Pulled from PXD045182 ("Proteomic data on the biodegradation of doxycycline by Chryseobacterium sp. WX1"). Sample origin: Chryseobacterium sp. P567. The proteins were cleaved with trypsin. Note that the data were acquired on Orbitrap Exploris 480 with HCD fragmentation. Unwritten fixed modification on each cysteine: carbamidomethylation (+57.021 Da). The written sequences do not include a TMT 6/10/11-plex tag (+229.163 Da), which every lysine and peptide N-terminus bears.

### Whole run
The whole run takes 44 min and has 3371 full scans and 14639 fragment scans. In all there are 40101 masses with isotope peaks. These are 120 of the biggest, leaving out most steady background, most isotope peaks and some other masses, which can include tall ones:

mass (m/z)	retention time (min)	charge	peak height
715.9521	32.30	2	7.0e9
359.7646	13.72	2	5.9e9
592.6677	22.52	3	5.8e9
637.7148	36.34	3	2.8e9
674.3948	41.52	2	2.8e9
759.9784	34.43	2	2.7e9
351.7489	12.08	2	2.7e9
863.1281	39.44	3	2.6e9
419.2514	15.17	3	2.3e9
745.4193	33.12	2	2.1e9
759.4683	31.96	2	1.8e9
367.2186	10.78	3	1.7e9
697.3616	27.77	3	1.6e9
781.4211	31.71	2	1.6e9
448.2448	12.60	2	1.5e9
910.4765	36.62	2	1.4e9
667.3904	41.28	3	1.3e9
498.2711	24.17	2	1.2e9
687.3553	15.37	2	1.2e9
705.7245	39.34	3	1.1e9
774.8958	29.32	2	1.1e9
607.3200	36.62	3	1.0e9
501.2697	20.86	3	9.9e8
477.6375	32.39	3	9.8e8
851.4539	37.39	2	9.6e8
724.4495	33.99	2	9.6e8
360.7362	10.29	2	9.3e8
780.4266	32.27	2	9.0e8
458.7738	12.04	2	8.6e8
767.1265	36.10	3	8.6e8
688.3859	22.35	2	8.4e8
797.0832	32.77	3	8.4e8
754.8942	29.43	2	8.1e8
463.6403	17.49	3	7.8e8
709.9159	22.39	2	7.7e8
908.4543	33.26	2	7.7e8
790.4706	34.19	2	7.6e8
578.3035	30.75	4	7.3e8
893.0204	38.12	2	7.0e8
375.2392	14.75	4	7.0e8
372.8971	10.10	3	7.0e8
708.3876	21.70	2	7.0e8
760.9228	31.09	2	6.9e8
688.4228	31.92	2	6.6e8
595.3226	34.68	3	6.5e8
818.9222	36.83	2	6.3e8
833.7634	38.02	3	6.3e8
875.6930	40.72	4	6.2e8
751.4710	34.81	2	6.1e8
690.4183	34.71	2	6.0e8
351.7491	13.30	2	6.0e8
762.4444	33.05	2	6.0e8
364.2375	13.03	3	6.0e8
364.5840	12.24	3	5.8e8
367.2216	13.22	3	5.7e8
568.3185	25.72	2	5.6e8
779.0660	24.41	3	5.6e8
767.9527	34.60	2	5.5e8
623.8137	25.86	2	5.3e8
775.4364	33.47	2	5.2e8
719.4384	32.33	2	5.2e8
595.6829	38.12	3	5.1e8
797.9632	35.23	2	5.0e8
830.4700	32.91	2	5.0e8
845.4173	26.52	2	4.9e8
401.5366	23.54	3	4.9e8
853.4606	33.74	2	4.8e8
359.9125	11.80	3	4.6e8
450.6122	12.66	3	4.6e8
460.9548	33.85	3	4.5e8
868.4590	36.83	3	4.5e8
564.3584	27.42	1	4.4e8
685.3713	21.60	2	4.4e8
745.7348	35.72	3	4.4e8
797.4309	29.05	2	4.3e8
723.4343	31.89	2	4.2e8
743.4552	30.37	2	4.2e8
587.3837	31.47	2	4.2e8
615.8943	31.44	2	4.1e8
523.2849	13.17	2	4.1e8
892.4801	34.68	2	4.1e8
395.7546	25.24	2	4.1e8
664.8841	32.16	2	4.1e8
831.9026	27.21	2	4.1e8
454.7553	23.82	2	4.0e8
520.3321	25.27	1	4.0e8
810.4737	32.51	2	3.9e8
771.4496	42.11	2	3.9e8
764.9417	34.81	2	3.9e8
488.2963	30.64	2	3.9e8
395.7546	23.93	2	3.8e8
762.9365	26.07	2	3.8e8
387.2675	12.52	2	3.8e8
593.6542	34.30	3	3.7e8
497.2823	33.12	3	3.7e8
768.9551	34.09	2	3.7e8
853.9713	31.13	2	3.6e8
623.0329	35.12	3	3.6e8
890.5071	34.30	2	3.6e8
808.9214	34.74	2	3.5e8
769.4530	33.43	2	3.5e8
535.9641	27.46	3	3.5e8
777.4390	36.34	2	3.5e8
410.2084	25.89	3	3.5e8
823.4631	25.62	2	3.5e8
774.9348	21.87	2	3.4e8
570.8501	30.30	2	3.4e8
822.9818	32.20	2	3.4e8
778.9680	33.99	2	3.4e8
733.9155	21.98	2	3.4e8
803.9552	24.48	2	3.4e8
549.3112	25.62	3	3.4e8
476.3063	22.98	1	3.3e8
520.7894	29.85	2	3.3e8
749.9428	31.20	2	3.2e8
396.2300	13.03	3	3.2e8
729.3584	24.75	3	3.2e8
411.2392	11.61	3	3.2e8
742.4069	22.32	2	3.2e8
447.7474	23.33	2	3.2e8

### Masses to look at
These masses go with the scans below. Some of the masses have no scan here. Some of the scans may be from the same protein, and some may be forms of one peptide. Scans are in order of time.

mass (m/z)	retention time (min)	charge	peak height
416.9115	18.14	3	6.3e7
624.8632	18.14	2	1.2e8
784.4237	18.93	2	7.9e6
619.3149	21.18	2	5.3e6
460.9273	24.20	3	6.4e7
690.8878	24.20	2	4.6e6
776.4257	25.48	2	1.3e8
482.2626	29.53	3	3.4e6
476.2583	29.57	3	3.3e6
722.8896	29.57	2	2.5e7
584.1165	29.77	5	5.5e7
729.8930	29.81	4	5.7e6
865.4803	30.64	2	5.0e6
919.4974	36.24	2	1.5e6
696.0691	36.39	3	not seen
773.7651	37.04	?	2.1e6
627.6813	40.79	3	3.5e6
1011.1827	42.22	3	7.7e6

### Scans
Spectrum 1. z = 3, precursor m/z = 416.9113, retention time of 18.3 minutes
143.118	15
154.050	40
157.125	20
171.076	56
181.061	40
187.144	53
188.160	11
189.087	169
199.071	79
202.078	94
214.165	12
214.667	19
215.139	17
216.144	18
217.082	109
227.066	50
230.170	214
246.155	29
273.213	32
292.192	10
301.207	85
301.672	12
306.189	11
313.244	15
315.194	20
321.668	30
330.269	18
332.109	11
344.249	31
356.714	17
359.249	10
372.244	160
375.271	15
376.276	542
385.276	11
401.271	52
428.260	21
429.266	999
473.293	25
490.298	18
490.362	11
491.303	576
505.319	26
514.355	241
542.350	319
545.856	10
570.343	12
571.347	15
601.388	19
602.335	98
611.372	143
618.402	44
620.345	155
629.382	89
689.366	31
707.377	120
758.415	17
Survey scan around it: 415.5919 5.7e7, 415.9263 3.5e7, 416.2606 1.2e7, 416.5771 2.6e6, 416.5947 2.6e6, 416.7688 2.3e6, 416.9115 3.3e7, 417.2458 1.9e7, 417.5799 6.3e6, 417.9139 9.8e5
Top candidate: AAGISEDK (very high)
Source protein: Small ribosomal subunit protein uS13 (rpsM, A0A0N0IVD8, Chryseobacterium indologenes)
Labelled peaks:
internal SE-CO: 189.087
internal SE-H2O: 199.071
internal SE: 217.082
whole tag: 230.170
y2++: 246.155
a1: 273.213
b1: 301.207
y3-H2O++: 301.672
internal SED: 332.109
a2: 344.249
y1-NH3: 359.249
b2: 372.244
y1: 376.276
a3: 401.271
b3: 429.266
y2-H2O: 473.293
y2: 491.303
a4: 514.355
b4: 542.350
a5: 601.388
y3-H2O: 602.335
b5-H2O: 611.372
y3: 620.345
b5: 629.382
y4-H2O: 689.366
y4: 707.377

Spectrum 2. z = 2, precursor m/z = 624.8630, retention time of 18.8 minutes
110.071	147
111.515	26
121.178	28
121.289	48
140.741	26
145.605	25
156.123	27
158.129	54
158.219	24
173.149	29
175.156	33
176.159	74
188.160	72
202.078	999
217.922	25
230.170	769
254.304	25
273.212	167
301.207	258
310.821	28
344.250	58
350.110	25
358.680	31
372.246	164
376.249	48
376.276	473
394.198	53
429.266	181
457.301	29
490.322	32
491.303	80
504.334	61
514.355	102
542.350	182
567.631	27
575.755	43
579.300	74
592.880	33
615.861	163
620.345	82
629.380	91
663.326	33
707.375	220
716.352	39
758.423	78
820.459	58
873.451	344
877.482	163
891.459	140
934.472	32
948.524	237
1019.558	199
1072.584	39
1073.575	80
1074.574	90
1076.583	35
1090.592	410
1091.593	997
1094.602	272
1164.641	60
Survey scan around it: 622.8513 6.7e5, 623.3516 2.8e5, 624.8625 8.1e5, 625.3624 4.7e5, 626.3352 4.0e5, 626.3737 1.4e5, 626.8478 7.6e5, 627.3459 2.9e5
Same neutral mass as scan 1, in a different charge state. Shared peaks include that scan's b2, b3, b4, b5, y1, y2, y3 and y4.
Top candidate: AAGISEDK (very high)
Source protein: Small ribosomal subunit protein uS13 (rpsM, A0A0N0IVD8, Chryseobacterium indologenes)
Labelled peaks:
whole tag: 230.170
a1: 273.212
b1: 301.207
a2: 344.250
b2: 372.246
y1: 376.276
b3: 429.266
y2: 491.303
a4: 514.355
b4: 542.350
prec-H2O++: 615.861
y3: 620.345
b5: 629.380
y4: 707.375
b6: 758.423
y5: 820.459
b7: 873.451
y6: 877.482
y7: 948.524

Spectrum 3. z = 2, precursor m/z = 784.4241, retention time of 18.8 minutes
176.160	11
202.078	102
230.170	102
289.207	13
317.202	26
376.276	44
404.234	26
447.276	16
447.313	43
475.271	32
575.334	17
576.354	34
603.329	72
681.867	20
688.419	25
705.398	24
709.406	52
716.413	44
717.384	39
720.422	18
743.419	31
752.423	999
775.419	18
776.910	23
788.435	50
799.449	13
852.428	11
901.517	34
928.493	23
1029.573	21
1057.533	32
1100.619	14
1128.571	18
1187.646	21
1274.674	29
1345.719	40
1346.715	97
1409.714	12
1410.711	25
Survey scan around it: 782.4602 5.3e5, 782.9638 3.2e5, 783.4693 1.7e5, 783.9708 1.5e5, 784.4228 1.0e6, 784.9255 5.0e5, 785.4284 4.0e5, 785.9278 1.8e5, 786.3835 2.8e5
Top candidate: SSAQLM[Oxidation]EEAK (very high)
Source protein: Aspartate--tRNA ligase (aspS, A0A411DI37, Chryseobacterium indologenes)
Labelled peaks:
whole tag: 230.170
a1: 289.207
b1: 317.202
y1: 376.276
b2: 404.234
a3: 447.276
y2: 447.313
b3: 475.271
a4: 575.334
y3: 576.354
b4: 603.329
a5: 688.419
y4: 705.398
b5: 716.413
prec-CH4SO++: 752.423
prec-H2O++: 775.419
y5-CH4SO: 788.435
b6-CH4SO: 799.449
y5: 852.428
y6-CH4SO: 901.517
b7-CH4SO: 928.493
y7-CH4SO: 1029.573
b8-CH4SO: 1057.533
y8-CH4SO: 1100.619
b9-CH4SO: 1128.571
y9-CH4SO: 1187.646

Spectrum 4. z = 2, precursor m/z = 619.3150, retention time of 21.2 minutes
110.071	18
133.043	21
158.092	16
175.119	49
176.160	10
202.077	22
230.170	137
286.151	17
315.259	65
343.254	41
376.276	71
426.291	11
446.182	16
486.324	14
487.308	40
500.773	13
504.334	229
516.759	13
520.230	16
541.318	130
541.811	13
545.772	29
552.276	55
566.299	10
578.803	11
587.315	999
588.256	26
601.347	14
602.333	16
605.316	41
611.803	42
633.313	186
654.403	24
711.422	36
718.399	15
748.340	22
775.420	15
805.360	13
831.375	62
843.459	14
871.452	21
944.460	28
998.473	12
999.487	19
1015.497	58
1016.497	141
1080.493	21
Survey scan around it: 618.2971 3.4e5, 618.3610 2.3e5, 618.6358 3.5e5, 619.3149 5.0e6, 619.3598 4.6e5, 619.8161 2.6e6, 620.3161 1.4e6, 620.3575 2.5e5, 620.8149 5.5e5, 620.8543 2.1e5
Top candidate: LM[Oxidation]DIGCQR (very high)
Source protein: Small ribosomal subunit protein uS13 (rpsM, A0A0N0IVD8, Chryseobacterium indologenes)
Labelled peaks:
immonium C(cam): 133.043
y1-NH3: 158.092
y1: 175.119
whole tag: 230.170
y2-NH3: 286.151
a1: 315.259
b1: 343.254
b2-CH4SO: 426.291
y3-NH3: 446.182
y4: 520.230
b3-CH4SO: 541.318
prec-CH4SO++: 587.315
b3: 605.316
y5: 633.313
b4-CH4SO: 654.403
b5-CH4SO: 711.422
b4: 718.399
y6: 748.340
b5: 775.420
y7-CH4SO: 831.375
b6-CH4SO: 871.452

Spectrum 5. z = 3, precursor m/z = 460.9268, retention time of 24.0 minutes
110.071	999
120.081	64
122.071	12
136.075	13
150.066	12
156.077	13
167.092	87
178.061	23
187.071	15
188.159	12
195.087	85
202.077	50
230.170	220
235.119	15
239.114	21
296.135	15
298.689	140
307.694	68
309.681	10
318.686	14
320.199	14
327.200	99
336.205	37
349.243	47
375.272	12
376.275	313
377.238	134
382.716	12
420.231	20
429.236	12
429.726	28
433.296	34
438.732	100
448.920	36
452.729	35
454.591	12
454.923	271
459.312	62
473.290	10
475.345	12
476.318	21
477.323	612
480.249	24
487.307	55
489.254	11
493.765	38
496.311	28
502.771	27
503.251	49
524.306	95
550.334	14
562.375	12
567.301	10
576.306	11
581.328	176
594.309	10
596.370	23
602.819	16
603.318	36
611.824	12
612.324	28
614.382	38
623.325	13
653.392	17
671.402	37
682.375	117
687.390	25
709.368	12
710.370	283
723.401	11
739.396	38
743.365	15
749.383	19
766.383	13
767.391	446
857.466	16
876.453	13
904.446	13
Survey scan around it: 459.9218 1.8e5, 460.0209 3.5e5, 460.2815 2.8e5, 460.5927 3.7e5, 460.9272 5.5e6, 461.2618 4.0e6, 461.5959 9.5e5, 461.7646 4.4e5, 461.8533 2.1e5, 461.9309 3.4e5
Top candidate: FFGEGHTK (very high)
Source protein: beta-lactamase (AOB46_06505, A0A0N0IX17, Chryseobacterium indologenes)
Labelled peaks:
immonium H: 110.071
immonium F: 120.081
internal GH-CO: 167.092
internal GE: 187.071
internal GH: 195.087
whole tag: 230.170
internal HT: 239.114
internal GHT: 296.135
y3-H2O++: 298.689
y3++: 307.694
y4-H2O++: 327.200
y4++: 336.205
a1: 349.243
y1: 376.275
b1: 377.238
y6-H2O++: 420.231
y6++: 429.236
b6++: 452.729
prec-H2O+++: 454.923
y2-H2O: 459.312
y2: 477.323
y7-H2O++: 493.765
a2: 496.311
y7++: 502.771
b7++: 503.251
b2: 524.306
b3: 581.328
y3-H2O: 596.370
y3: 614.382
y4-H2O: 653.392
y4: 671.402
a4: 682.375
b4: 710.370
a5: 739.396
b5-H2O: 749.383
b5: 767.391
y6: 857.466
a6: 876.453
b6: 904.446

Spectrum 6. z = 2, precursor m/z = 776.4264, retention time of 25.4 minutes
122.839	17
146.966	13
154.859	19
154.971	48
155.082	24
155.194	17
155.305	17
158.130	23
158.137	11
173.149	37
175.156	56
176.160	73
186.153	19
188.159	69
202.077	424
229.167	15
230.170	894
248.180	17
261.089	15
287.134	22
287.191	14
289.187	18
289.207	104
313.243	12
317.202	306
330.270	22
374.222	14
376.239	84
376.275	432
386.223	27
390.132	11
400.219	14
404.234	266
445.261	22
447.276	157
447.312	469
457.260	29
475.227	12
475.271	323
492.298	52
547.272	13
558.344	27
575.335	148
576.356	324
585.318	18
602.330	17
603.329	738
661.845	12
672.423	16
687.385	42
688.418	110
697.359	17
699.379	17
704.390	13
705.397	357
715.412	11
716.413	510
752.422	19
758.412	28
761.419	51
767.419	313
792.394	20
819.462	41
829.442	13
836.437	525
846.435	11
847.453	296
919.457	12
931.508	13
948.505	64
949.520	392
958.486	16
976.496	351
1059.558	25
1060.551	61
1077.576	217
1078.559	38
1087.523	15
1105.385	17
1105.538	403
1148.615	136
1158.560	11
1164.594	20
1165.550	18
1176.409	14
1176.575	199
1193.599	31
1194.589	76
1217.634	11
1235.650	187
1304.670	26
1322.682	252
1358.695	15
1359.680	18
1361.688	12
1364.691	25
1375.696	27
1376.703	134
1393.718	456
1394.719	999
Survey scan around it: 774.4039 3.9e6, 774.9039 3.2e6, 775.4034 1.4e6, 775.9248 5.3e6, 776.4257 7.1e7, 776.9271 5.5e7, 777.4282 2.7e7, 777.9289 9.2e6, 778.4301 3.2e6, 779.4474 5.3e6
Compared with scan 3, this peptide measures about 16.00 Da lighter. Recurring here: that scan's b2, b3, b4, b5, y1, y2, y3 and y4. Shifted by that mass: that scan's y5 to 836.437.
Top candidate: SSAQLMEEAK (very high)
Source protein: Aspartate--tRNA ligase (aspS, A0A411DI37, Chryseobacterium indologenes)
Labelled peaks:
whole tag: 230.170
internal ME: 261.089
internal SAQ: 287.134
a1: 289.207
b1: 317.202
a2: 376.239
y1: 376.275
b2-H2O: 386.223
internal MEE: 390.132
internal SAQL: 400.219
b2: 404.234
a3: 447.276
y2: 447.312
b3-H2O: 457.260
b3: 475.271
y3-H2O: 558.344
a4: 575.335
y3: 576.356
b4-H2O: 585.318
b4: 603.329
y4-H2O: 687.385
a5: 688.418
y4: 705.397
b5: 716.413
prec-H2O++: 767.419
a6: 819.462
b6-H2O: 829.442
y5: 836.437
b6: 847.453
y6-H2O: 931.508
a7: 948.505
y6: 949.520
b7-H2O: 958.486
b7: 976.496
y7-NH3: 1060.551
y7: 1077.576
b8-H2O: 1087.523
b8: 1105.538
y8: 1148.615
b9-H2O: 1158.560
b9: 1176.575
y9-H2O: 1217.634
y9: 1235.650

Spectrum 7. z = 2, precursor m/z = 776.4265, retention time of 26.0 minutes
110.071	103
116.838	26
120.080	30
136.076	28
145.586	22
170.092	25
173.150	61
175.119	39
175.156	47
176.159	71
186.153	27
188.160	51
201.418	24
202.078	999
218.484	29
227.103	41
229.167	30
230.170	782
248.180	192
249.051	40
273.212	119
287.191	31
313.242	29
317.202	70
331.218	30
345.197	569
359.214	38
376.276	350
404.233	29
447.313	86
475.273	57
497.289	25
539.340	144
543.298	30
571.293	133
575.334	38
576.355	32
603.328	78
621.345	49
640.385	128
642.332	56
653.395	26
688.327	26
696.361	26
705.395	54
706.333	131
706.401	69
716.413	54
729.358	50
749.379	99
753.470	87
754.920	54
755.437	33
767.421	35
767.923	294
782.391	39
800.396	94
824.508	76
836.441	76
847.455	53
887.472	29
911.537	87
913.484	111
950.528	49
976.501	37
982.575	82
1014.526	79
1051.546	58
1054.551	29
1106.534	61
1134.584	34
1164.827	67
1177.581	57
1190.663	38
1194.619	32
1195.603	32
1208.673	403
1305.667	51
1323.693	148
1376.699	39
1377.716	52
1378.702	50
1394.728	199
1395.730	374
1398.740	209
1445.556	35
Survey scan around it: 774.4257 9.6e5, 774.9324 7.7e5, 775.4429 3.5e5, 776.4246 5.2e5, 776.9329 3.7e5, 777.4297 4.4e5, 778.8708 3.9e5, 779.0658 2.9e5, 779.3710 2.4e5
Same precursor as scan 6. The peaks in common include scan 6's b5, b6, b7, y1, y2, y3, y4 and y5.
Top candidate: SSAQLMEEAK (very high)
Source protein: Aspartate--tRNA ligase (aspS, A0A411DI37, Chryseobacterium indologenes)
Labelled peaks:
whole tag: 230.170
b1: 317.202
y1: 376.276
b2: 404.233
y2: 447.313
b3: 475.273
a4: 575.334
y3: 576.355
b4: 603.328
y4: 705.395
b5: 716.413
prec-H2O++: 767.421
y5: 836.441
b6: 847.455
b7: 976.501

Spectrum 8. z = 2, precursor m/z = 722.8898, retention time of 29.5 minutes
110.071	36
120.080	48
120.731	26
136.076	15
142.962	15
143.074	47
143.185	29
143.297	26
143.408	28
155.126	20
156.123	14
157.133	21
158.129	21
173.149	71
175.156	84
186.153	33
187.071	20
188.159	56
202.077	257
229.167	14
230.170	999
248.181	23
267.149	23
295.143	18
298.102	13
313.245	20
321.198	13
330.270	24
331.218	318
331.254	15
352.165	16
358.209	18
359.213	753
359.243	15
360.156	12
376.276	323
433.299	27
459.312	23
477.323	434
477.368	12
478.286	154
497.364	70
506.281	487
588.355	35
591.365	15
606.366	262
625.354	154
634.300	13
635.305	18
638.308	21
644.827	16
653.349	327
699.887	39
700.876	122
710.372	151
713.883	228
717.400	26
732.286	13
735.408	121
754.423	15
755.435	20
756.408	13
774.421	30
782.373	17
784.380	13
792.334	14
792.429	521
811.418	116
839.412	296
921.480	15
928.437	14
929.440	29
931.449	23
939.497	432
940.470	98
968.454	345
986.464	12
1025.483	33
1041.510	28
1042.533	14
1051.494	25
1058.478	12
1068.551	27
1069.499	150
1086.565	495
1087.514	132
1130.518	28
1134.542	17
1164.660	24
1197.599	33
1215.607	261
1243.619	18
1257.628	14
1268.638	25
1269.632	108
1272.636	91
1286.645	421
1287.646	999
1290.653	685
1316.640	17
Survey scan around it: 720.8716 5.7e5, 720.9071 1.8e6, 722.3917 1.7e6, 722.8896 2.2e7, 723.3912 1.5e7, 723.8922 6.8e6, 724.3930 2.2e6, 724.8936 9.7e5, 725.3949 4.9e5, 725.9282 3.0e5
Top candidate: EFFGEETK (very high)
Source protein: Ribosomal RNA small subunit methyltransferase I (rsmI, A0A1Z3W690, Chryseobacterium indologenes)
Labelled peaks:
immonium F: 120.080
internal GE: 187.071
whole tag: 230.170
internal FF-CO: 267.149
internal FF: 295.143
a1: 331.218
internal FFG: 352.165
b1: 359.213
y1: 376.276
y2-H2O: 459.312
y2: 477.323
a2: 478.286
b2: 506.281
y3-H2O: 588.355
y3: 606.366
a3: 625.354
b3: 653.349
b4: 710.372
prec-H2O++: 713.883
y4-H2O: 717.400
y4: 735.408
y5-H2O: 774.421
y5: 792.429
a5: 811.418
b5: 839.412
y6-H2O: 921.480
y6: 939.497
b6: 968.454
a7: 1041.510
b7-H2O: 1051.494
y7-H2O: 1068.551
b7: 1069.499
y7: 1086.565

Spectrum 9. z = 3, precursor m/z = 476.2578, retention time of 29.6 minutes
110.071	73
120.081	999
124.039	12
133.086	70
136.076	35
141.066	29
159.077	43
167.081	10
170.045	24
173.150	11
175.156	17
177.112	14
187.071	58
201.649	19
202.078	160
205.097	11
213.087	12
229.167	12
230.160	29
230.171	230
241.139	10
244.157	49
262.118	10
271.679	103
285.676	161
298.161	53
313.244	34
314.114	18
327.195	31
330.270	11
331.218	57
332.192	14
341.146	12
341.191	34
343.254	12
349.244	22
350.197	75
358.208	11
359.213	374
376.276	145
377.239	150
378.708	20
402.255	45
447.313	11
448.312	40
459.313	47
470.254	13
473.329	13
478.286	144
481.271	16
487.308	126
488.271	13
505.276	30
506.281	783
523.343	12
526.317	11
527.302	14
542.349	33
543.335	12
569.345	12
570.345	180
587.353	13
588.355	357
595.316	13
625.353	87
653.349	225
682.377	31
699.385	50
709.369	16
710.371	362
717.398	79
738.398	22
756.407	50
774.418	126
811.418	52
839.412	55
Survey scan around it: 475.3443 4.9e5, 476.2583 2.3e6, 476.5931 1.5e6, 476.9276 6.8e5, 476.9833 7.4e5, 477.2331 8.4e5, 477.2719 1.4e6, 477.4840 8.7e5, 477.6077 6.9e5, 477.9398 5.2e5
Relative to scan 8, this peptide measures about 18.01 Da lighter. Recurring here: scan 8's b1, b2, b3, b4, b5 and y1. Moved by the same mass: that scan's y2 to 459.313, y3 to 588.355, y4 to 717.398, y5 to 774.418.
Top candidate: EFFGEET[Dehydrated]K (high)
Source protein: Ribosomal RNA small subunit methyltransferase I (rsmI, A0A1Z3W690, Chryseobacterium indologenes)
Labelled peaks:
immonium F: 120.081
internal GE-CO: 159.077
internal GE: 187.071
internal FG: 205.097
internal ET[Dehydrated]: 213.087
y2++: 230.160
whole tag: 230.171
y3-H2O++: 285.676
a1: 331.218
y4-H2O++: 350.197
b1: 359.213
y1: 376.276
y5-H2O++: 378.708
y2: 459.313
prec-H2O+++: 470.254
a2: 478.286
b2-H2O: 488.271
b2: 506.281
y3-H2O: 570.345
y3: 588.355
a3: 625.353
b3: 653.349
a4: 682.377
y4-H2O: 699.385
b4: 710.371
y4: 717.398
y5-H2O: 756.407
y5: 774.418
a5: 811.418
b5: 839.412

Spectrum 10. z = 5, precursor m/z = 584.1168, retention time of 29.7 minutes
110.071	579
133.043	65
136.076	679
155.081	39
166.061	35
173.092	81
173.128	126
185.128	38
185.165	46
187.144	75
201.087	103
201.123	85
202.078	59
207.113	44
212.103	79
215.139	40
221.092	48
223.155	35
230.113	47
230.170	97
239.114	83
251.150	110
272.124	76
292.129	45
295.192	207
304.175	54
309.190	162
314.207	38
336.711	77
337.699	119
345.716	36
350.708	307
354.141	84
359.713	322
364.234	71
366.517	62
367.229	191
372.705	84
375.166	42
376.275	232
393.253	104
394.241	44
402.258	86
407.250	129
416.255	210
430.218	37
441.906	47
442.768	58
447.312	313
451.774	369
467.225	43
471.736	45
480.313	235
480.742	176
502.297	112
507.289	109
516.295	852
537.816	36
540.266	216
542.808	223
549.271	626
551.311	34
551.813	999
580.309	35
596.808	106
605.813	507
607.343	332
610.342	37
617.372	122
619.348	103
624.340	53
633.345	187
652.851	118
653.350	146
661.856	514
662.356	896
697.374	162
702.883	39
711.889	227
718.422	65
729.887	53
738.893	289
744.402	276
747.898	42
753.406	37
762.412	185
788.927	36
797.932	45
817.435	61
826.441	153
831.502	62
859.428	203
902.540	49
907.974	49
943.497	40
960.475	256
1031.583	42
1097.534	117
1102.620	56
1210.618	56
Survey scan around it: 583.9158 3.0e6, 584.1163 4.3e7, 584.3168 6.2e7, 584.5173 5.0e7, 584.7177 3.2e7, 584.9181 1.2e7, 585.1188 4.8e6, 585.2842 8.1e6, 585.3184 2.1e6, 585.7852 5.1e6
Top candidate: HIHTLAEAYGATVILHTDHCAK (very high)
Source protein: Fructose-bisphosphate aldolase (fbaA, A0A411DRX4, Chryseobacterium indologenes)
Labelled peaks:
immonium H: 110.071
immonium C(cam): 133.043
immonium Y: 136.076
internal AT-H2O: 155.081
internal AT: 173.092
internal TV-CO: 173.128
internal LA: 185.128
internal TL-CO: 187.144
internal AE: 201.087
internal TV: 201.123
internal GAT-H2O: 212.103
internal TL: 215.139
internal YG: 221.092
internal IH-CO: 223.155
internal GAT: 230.113
whole tag: 230.170
internal HT: 239.114
internal IH: 251.150
internal AEA: 272.124
internal AYG: 292.129
y3++: 304.175
b3++: 309.190
internal TVI: 314.207
b4-H2O++: 350.708
internal HTD: 354.141
b4++: 359.713
internal ILH: 364.234
y7+++: 366.517
b1: 367.229
y4++: 372.705
y1: 376.275
b5-H2O++: 407.250
b5++: 416.255
y5++: 430.218
y9+++: 441.906
b6-H2O++: 442.768
y2: 447.312
b6++: 451.774
internal LHTD: 467.225
y6-H2O++: 471.736
b2: 480.313
y6++: 480.742
b7-H2O++: 507.289
b7++: 516.295
y7-H2O++: 540.266
b8-H2O++: 542.808
y7++: 549.271
b8++: 551.813
y8-H2O++: 596.808
y8++: 605.813
y3: 607.343
b3: 617.372
b9-H2O++: 624.340
b9++: 633.345
b10-H2O++: 652.851
y9-H2O++: 653.350
b10++: 661.856
y9++: 662.356
b11++: 697.374
y10-H2O++: 702.883
y10++: 711.889
b4: 718.422
b12-H2O++: 738.893
y4: 744.402
b12++: 747.898
y11-H2O++: 753.406
y11++: 762.412
y12-H2O++: 788.927
y12++: 797.932
y13-H2O++: 817.435
y13++: 826.441
b5: 831.502
y5: 859.428
b6: 902.540
y14++: 907.974
y15++: 943.497
y6: 960.475
b7: 1031.583
y7: 1097.534
b8: 1102.620
y8: 1210.618

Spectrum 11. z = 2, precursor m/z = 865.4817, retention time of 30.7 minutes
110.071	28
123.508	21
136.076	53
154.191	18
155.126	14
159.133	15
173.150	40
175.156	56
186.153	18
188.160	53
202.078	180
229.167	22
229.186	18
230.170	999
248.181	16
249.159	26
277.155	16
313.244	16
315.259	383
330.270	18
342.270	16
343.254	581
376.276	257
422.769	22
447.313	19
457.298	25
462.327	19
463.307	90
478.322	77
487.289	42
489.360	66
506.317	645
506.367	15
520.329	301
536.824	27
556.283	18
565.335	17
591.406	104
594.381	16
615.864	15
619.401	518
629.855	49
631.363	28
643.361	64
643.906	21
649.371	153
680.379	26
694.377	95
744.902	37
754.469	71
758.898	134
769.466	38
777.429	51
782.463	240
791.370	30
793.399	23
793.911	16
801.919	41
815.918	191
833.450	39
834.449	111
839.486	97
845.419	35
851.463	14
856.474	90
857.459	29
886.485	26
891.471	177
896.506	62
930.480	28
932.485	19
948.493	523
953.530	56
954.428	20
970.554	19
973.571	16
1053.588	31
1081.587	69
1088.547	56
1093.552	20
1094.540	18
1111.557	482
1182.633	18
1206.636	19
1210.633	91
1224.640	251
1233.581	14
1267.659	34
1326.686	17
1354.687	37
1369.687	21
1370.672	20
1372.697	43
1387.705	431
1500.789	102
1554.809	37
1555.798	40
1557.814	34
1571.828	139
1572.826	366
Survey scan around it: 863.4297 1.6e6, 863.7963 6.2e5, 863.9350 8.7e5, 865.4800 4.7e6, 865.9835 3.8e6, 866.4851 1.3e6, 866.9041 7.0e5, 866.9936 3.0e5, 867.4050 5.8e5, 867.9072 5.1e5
Top candidate: IYLYGGGQEGSK (very high)
Source protein: Alpha/beta hydrolase (EU348_07520, A0A411DU26, Chryseobacterium indologenes)
Labelled peaks:
immonium Y: 136.076
whole tag: 230.170
internal YL-CO: 249.159
internal YL: 277.155
a1: 315.259
b1: 343.254
y1: 376.276
y2: 463.307
a2: 478.322
b2: 506.317
y3: 520.329
y9++: 556.283
a3: 591.406
b3: 619.401
y4-H2O: 631.363
y4: 649.371
a4: 754.469
y5: 777.429
b4: 782.463
y6: 834.449
b5: 839.486
prec-H2O++: 856.474
y7: 891.471
b6: 896.506
y8-H2O: 930.480
y8: 948.493
b7: 953.530
a8: 1053.588
b8: 1081.587
y9-H2O: 1093.552
y9-NH3: 1094.540
y9: 1111.557
a9: 1182.633
y10-H2O: 1206.636
b9: 1210.633
y10: 1224.640
b10: 1267.659
a11: 1326.686
b11: 1354.687
y11-H2O: 1369.687
y11-NH3: 1370.672
y11: 1387.705

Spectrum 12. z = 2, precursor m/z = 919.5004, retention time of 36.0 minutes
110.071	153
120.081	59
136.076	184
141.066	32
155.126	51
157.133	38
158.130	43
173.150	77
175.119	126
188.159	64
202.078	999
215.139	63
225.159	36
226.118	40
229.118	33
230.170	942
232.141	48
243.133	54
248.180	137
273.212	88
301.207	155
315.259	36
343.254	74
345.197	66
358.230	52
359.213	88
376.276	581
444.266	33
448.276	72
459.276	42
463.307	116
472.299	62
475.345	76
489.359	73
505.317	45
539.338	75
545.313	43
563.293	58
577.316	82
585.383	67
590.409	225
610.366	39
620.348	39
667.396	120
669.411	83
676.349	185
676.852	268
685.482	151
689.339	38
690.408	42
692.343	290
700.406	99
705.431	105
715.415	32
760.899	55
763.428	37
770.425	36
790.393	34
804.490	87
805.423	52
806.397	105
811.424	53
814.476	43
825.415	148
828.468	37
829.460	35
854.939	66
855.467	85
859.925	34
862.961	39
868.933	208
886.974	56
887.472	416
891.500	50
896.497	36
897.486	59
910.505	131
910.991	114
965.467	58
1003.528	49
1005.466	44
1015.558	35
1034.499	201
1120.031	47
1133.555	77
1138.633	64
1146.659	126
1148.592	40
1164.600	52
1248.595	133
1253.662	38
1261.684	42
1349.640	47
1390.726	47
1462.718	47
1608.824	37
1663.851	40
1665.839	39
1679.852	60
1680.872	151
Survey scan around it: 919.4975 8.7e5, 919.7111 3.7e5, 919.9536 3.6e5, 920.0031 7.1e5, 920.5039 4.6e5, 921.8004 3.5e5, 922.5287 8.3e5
Top candidate: AFEDLNN[Deamidated]VDTLK (moderate) / AFEDLN[Deamidated]NVDTLK (very low)
Source protein: Fructose-bisphosphate aldolase (fbaA, A0A411DRX4, Chryseobacterium indologenes)
Labelled peaks (best match):
immonium F: 120.081
whole tag: 230.170
a1: 273.212
b1: 301.207
y1: 376.276
b2: 448.276
y2: 489.359
b3: 577.316
y3: 590.409
b4: 692.343
y4: 705.431
b5: 805.423
prec-H2O++: 910.505
prec-NH3++: 910.991
y7-H2O: 1015.558
b7: 1034.499
b8: 1133.555
y8: 1146.659
b9: 1248.595
y9: 1261.684
b10: 1349.640
y10: 1390.726
b11: 1462.718

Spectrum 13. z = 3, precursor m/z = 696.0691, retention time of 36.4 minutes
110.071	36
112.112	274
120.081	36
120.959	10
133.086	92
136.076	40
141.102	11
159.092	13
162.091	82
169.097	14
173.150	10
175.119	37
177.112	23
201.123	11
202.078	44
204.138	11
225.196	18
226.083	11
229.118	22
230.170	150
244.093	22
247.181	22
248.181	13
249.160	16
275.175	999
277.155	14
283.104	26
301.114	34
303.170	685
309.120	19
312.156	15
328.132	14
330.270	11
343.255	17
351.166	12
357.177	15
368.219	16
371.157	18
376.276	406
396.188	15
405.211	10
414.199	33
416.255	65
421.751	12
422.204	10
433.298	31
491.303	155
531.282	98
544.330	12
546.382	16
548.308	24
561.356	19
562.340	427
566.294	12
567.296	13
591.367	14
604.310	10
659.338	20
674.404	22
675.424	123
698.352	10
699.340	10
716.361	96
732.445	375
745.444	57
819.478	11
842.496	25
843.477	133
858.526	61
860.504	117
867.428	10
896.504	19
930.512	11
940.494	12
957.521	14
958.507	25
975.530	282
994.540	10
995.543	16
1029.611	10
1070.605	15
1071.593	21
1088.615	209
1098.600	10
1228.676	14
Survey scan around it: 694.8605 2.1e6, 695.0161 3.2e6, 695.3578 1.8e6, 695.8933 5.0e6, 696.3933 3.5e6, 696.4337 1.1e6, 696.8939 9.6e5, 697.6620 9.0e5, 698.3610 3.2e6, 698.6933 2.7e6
Top candidate: LPAYAIPASDPSLQGK (moderate)
Source protein: SusD/RagB family nutrient-binding outer membrane lipoprotein (EU348_17840, A0A411DRG6, Chryseobacterium indologenes), if the peptide is right
Labelled peaks:
immonium Y: 136.076
whole tag: 230.170
b1: 343.255
y1: 376.276
y2: 433.298
y3-NH3: 544.330
y3: 561.356
b4: 674.404
b5: 745.444
b6: 858.526
b10: 1228.676

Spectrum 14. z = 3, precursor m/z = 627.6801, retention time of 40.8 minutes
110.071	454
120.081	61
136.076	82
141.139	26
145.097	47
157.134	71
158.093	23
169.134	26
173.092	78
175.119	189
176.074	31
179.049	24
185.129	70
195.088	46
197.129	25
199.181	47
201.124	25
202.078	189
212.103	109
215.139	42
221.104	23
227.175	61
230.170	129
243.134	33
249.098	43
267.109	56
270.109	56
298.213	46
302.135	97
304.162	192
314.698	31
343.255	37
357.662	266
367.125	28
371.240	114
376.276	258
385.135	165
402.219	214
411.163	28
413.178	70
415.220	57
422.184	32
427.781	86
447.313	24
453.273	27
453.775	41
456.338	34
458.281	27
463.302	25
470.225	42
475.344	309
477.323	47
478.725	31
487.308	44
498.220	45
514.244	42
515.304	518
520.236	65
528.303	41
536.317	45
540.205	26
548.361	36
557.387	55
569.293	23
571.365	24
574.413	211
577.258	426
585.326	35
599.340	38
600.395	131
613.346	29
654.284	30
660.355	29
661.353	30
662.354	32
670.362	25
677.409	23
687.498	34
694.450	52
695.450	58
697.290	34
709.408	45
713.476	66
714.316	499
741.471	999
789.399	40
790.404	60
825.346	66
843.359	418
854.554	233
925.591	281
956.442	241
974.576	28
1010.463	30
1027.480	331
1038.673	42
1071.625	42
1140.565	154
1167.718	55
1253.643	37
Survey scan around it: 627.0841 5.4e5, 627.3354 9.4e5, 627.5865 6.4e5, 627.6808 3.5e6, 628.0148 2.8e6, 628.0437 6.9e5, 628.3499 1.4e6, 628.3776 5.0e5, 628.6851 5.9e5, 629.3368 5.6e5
Top candidate: GDLIIIAIEHGSEER (very high)
Source protein: Alpha/beta hydrolase (EU348_07520, A0A411DU26, Chryseobacterium indologenes)
Labelled peaks:
immonium H: 110.071
internal IA-CO: 157.134
y1-NH3: 158.093
y1: 175.119
internal IA: 185.129
internal HG: 195.088
internal LI-CO: 199.181
internal IE-CO: 215.139
internal LI: 227.175
whole tag: 230.170
internal IE: 243.134
internal EH-H2O: 249.098
internal EH: 267.109
internal IIA: 298.213
y2: 304.162
y6++: 357.662
b2: 402.219
internal EHGS: 411.163
y7-H2O++: 413.178
y7++: 422.184
y8++: 478.725
a3: 487.308
y9++: 514.244
b3: 515.304
y4: 520.236
y5: 577.258
y6-NH3: 697.290
a5: 713.476
y6: 714.316
b5: 741.471
y7-H2O: 825.346
y7: 843.359
b6: 854.554
b7: 925.591
y8: 956.442
y9-NH3: 1010.463
y9: 1027.480
b8: 1038.673
y10: 1140.565
b9: 1167.718
y11: 1253.643

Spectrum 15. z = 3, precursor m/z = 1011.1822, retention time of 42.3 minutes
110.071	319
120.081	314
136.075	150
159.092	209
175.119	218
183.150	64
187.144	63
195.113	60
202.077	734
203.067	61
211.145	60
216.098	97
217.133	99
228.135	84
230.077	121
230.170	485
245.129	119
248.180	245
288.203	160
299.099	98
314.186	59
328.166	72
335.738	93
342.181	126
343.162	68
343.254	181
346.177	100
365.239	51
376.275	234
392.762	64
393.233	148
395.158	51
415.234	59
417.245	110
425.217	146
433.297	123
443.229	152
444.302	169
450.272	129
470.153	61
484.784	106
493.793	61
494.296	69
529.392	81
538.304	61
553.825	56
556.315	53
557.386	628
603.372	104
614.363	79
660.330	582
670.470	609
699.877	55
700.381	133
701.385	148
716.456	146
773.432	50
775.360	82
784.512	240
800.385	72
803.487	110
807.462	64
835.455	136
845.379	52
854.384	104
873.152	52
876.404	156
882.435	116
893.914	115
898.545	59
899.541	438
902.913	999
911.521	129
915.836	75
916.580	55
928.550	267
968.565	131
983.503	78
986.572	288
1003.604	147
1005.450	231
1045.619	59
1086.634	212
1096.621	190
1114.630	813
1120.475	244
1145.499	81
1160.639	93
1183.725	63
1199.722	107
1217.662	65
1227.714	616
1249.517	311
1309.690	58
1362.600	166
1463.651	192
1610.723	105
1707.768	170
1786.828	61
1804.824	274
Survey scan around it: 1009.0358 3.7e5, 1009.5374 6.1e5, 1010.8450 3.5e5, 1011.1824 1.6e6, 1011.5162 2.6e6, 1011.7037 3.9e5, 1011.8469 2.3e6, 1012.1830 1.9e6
Top candidate: LTILNDSQLPPFTIEDETDGGEELR (very high)
Source protein: Aspartate--tRNA ligase (aspS, A0A411DI37, Chryseobacterium indologenes)
Labelled peaks:
immonium F: 120.081
y1: 175.119
internal LP-CO: 183.150
internal PP: 195.113
internal DS: 203.067
internal LP: 211.145
internal SQ: 216.098
internal PF-CO: 217.133
internal LN: 228.135
internal ND: 230.077
whole tag: 230.170
internal PF: 245.129
y2: 288.203
internal PFT-H2O: 328.166
internal PPF: 342.181
internal LND: 343.162
b1: 343.254
internal PFT: 346.177
y3: 417.245
internal PPFT: 443.229
b2: 444.302
a3: 529.392
internal PPFTI: 556.315
b3: 557.386
y6: 660.330
b4: 670.470
y7: 775.360
b5: 784.512
y15-H2O++: 845.379
y15++: 854.384
y8: 876.404
y16-H2O++: 893.914
b6: 899.541
y16++: 902.913
b7-H2O: 968.565
b7: 986.572
y9: 1005.450
a8: 1086.634
b8-H2O: 1096.621
b8: 1114.630
y10: 1120.475
a9: 1199.722
b9: 1227.714
y11: 1249.517
y12: 1362.600
y13: 1463.651
y14: 1610.723
y15: 1707.768
y16: 1804.824

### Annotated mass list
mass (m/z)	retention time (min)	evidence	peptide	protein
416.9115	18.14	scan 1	AAGISEDK	rpsM
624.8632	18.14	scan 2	AAGISEDK	rpsM
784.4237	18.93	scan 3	SSAQLM[Oxidation]EEAK	aspS
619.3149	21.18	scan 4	LM[Oxidation]DIGCQR	rpsM
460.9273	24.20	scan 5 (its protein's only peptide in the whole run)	FFGEGHTK	beta-lactamase (A0A0N0IX17) (rests on one peptide)
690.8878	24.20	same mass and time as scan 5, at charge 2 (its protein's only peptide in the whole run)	FFGEGHTK	beta-lactamase (A0A0N0IX17) (rests on one peptide)
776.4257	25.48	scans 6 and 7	SSAQLMEEAK	aspS
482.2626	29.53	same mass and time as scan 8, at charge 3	EFFGEETK	rsmI
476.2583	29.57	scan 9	EFFGEET[Dehydrated]K	rsmI
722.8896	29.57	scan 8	EFFGEETK	rsmI
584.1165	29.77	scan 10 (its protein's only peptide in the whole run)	HIHTLAEAYGATVILHTDHCAK	fbaA (rests on one peptide)
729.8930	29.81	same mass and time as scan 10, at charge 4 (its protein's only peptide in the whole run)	HIHTLAEAYGATVILHTDHCAK	fbaA (rests on one peptide)
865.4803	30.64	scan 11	IYLYGGGQEGSK	Alpha/beta hydrolase (A0A411DU26)
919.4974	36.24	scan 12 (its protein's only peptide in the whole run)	AFEDLNN[Deamidated]VDTLK (site uncertain)	fbaA (rests on one peptide)
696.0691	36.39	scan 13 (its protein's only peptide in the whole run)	LPAYAIPASDPSLQGK (uncertain)	SusD/RagB family nutrient-binding outer membrane lipoprotein (A0A411DRG6), if the peptide is right (rests on one peptide)
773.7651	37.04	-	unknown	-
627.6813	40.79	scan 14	GDLIIIAIEHGSEER	Alpha/beta hydrolase (A0A411DU26)
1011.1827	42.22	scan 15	LTILNDSQLPPFTIEDETDGGEELR	aspS

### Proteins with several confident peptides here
- Scans 1, 2 and 4: 2 peptides of Small ribosomal subunit protein uS13 (rpsM, A0A0N0IVD8, Chryseobacterium indologenes). These scans cover residues 36-43 and 81-88 of its 125 residues.
- Scans 3, 6, 7 and 15: 2 peptides of Aspartate--tRNA ligase (aspS, A0A411DI37, Chryseobacterium indologenes). These scans cover residues 55-64 and 100-124 of its 584 residues.
- Scans 10 and 12: 2 peptides of Fructose-bisphosphate aldolase (fbaA, A0A411DRX4, Chryseobacterium indologenes). These scans cover residues 89-110 and 345-356 of its 356 residues.
- Scans 11 and 14: 2 peptides of Alpha/beta hydrolase (EU348_07520, A0A411DU26, Chryseobacterium indologenes). These scans cover residues 178-192 and 291-302 of its 373 residues.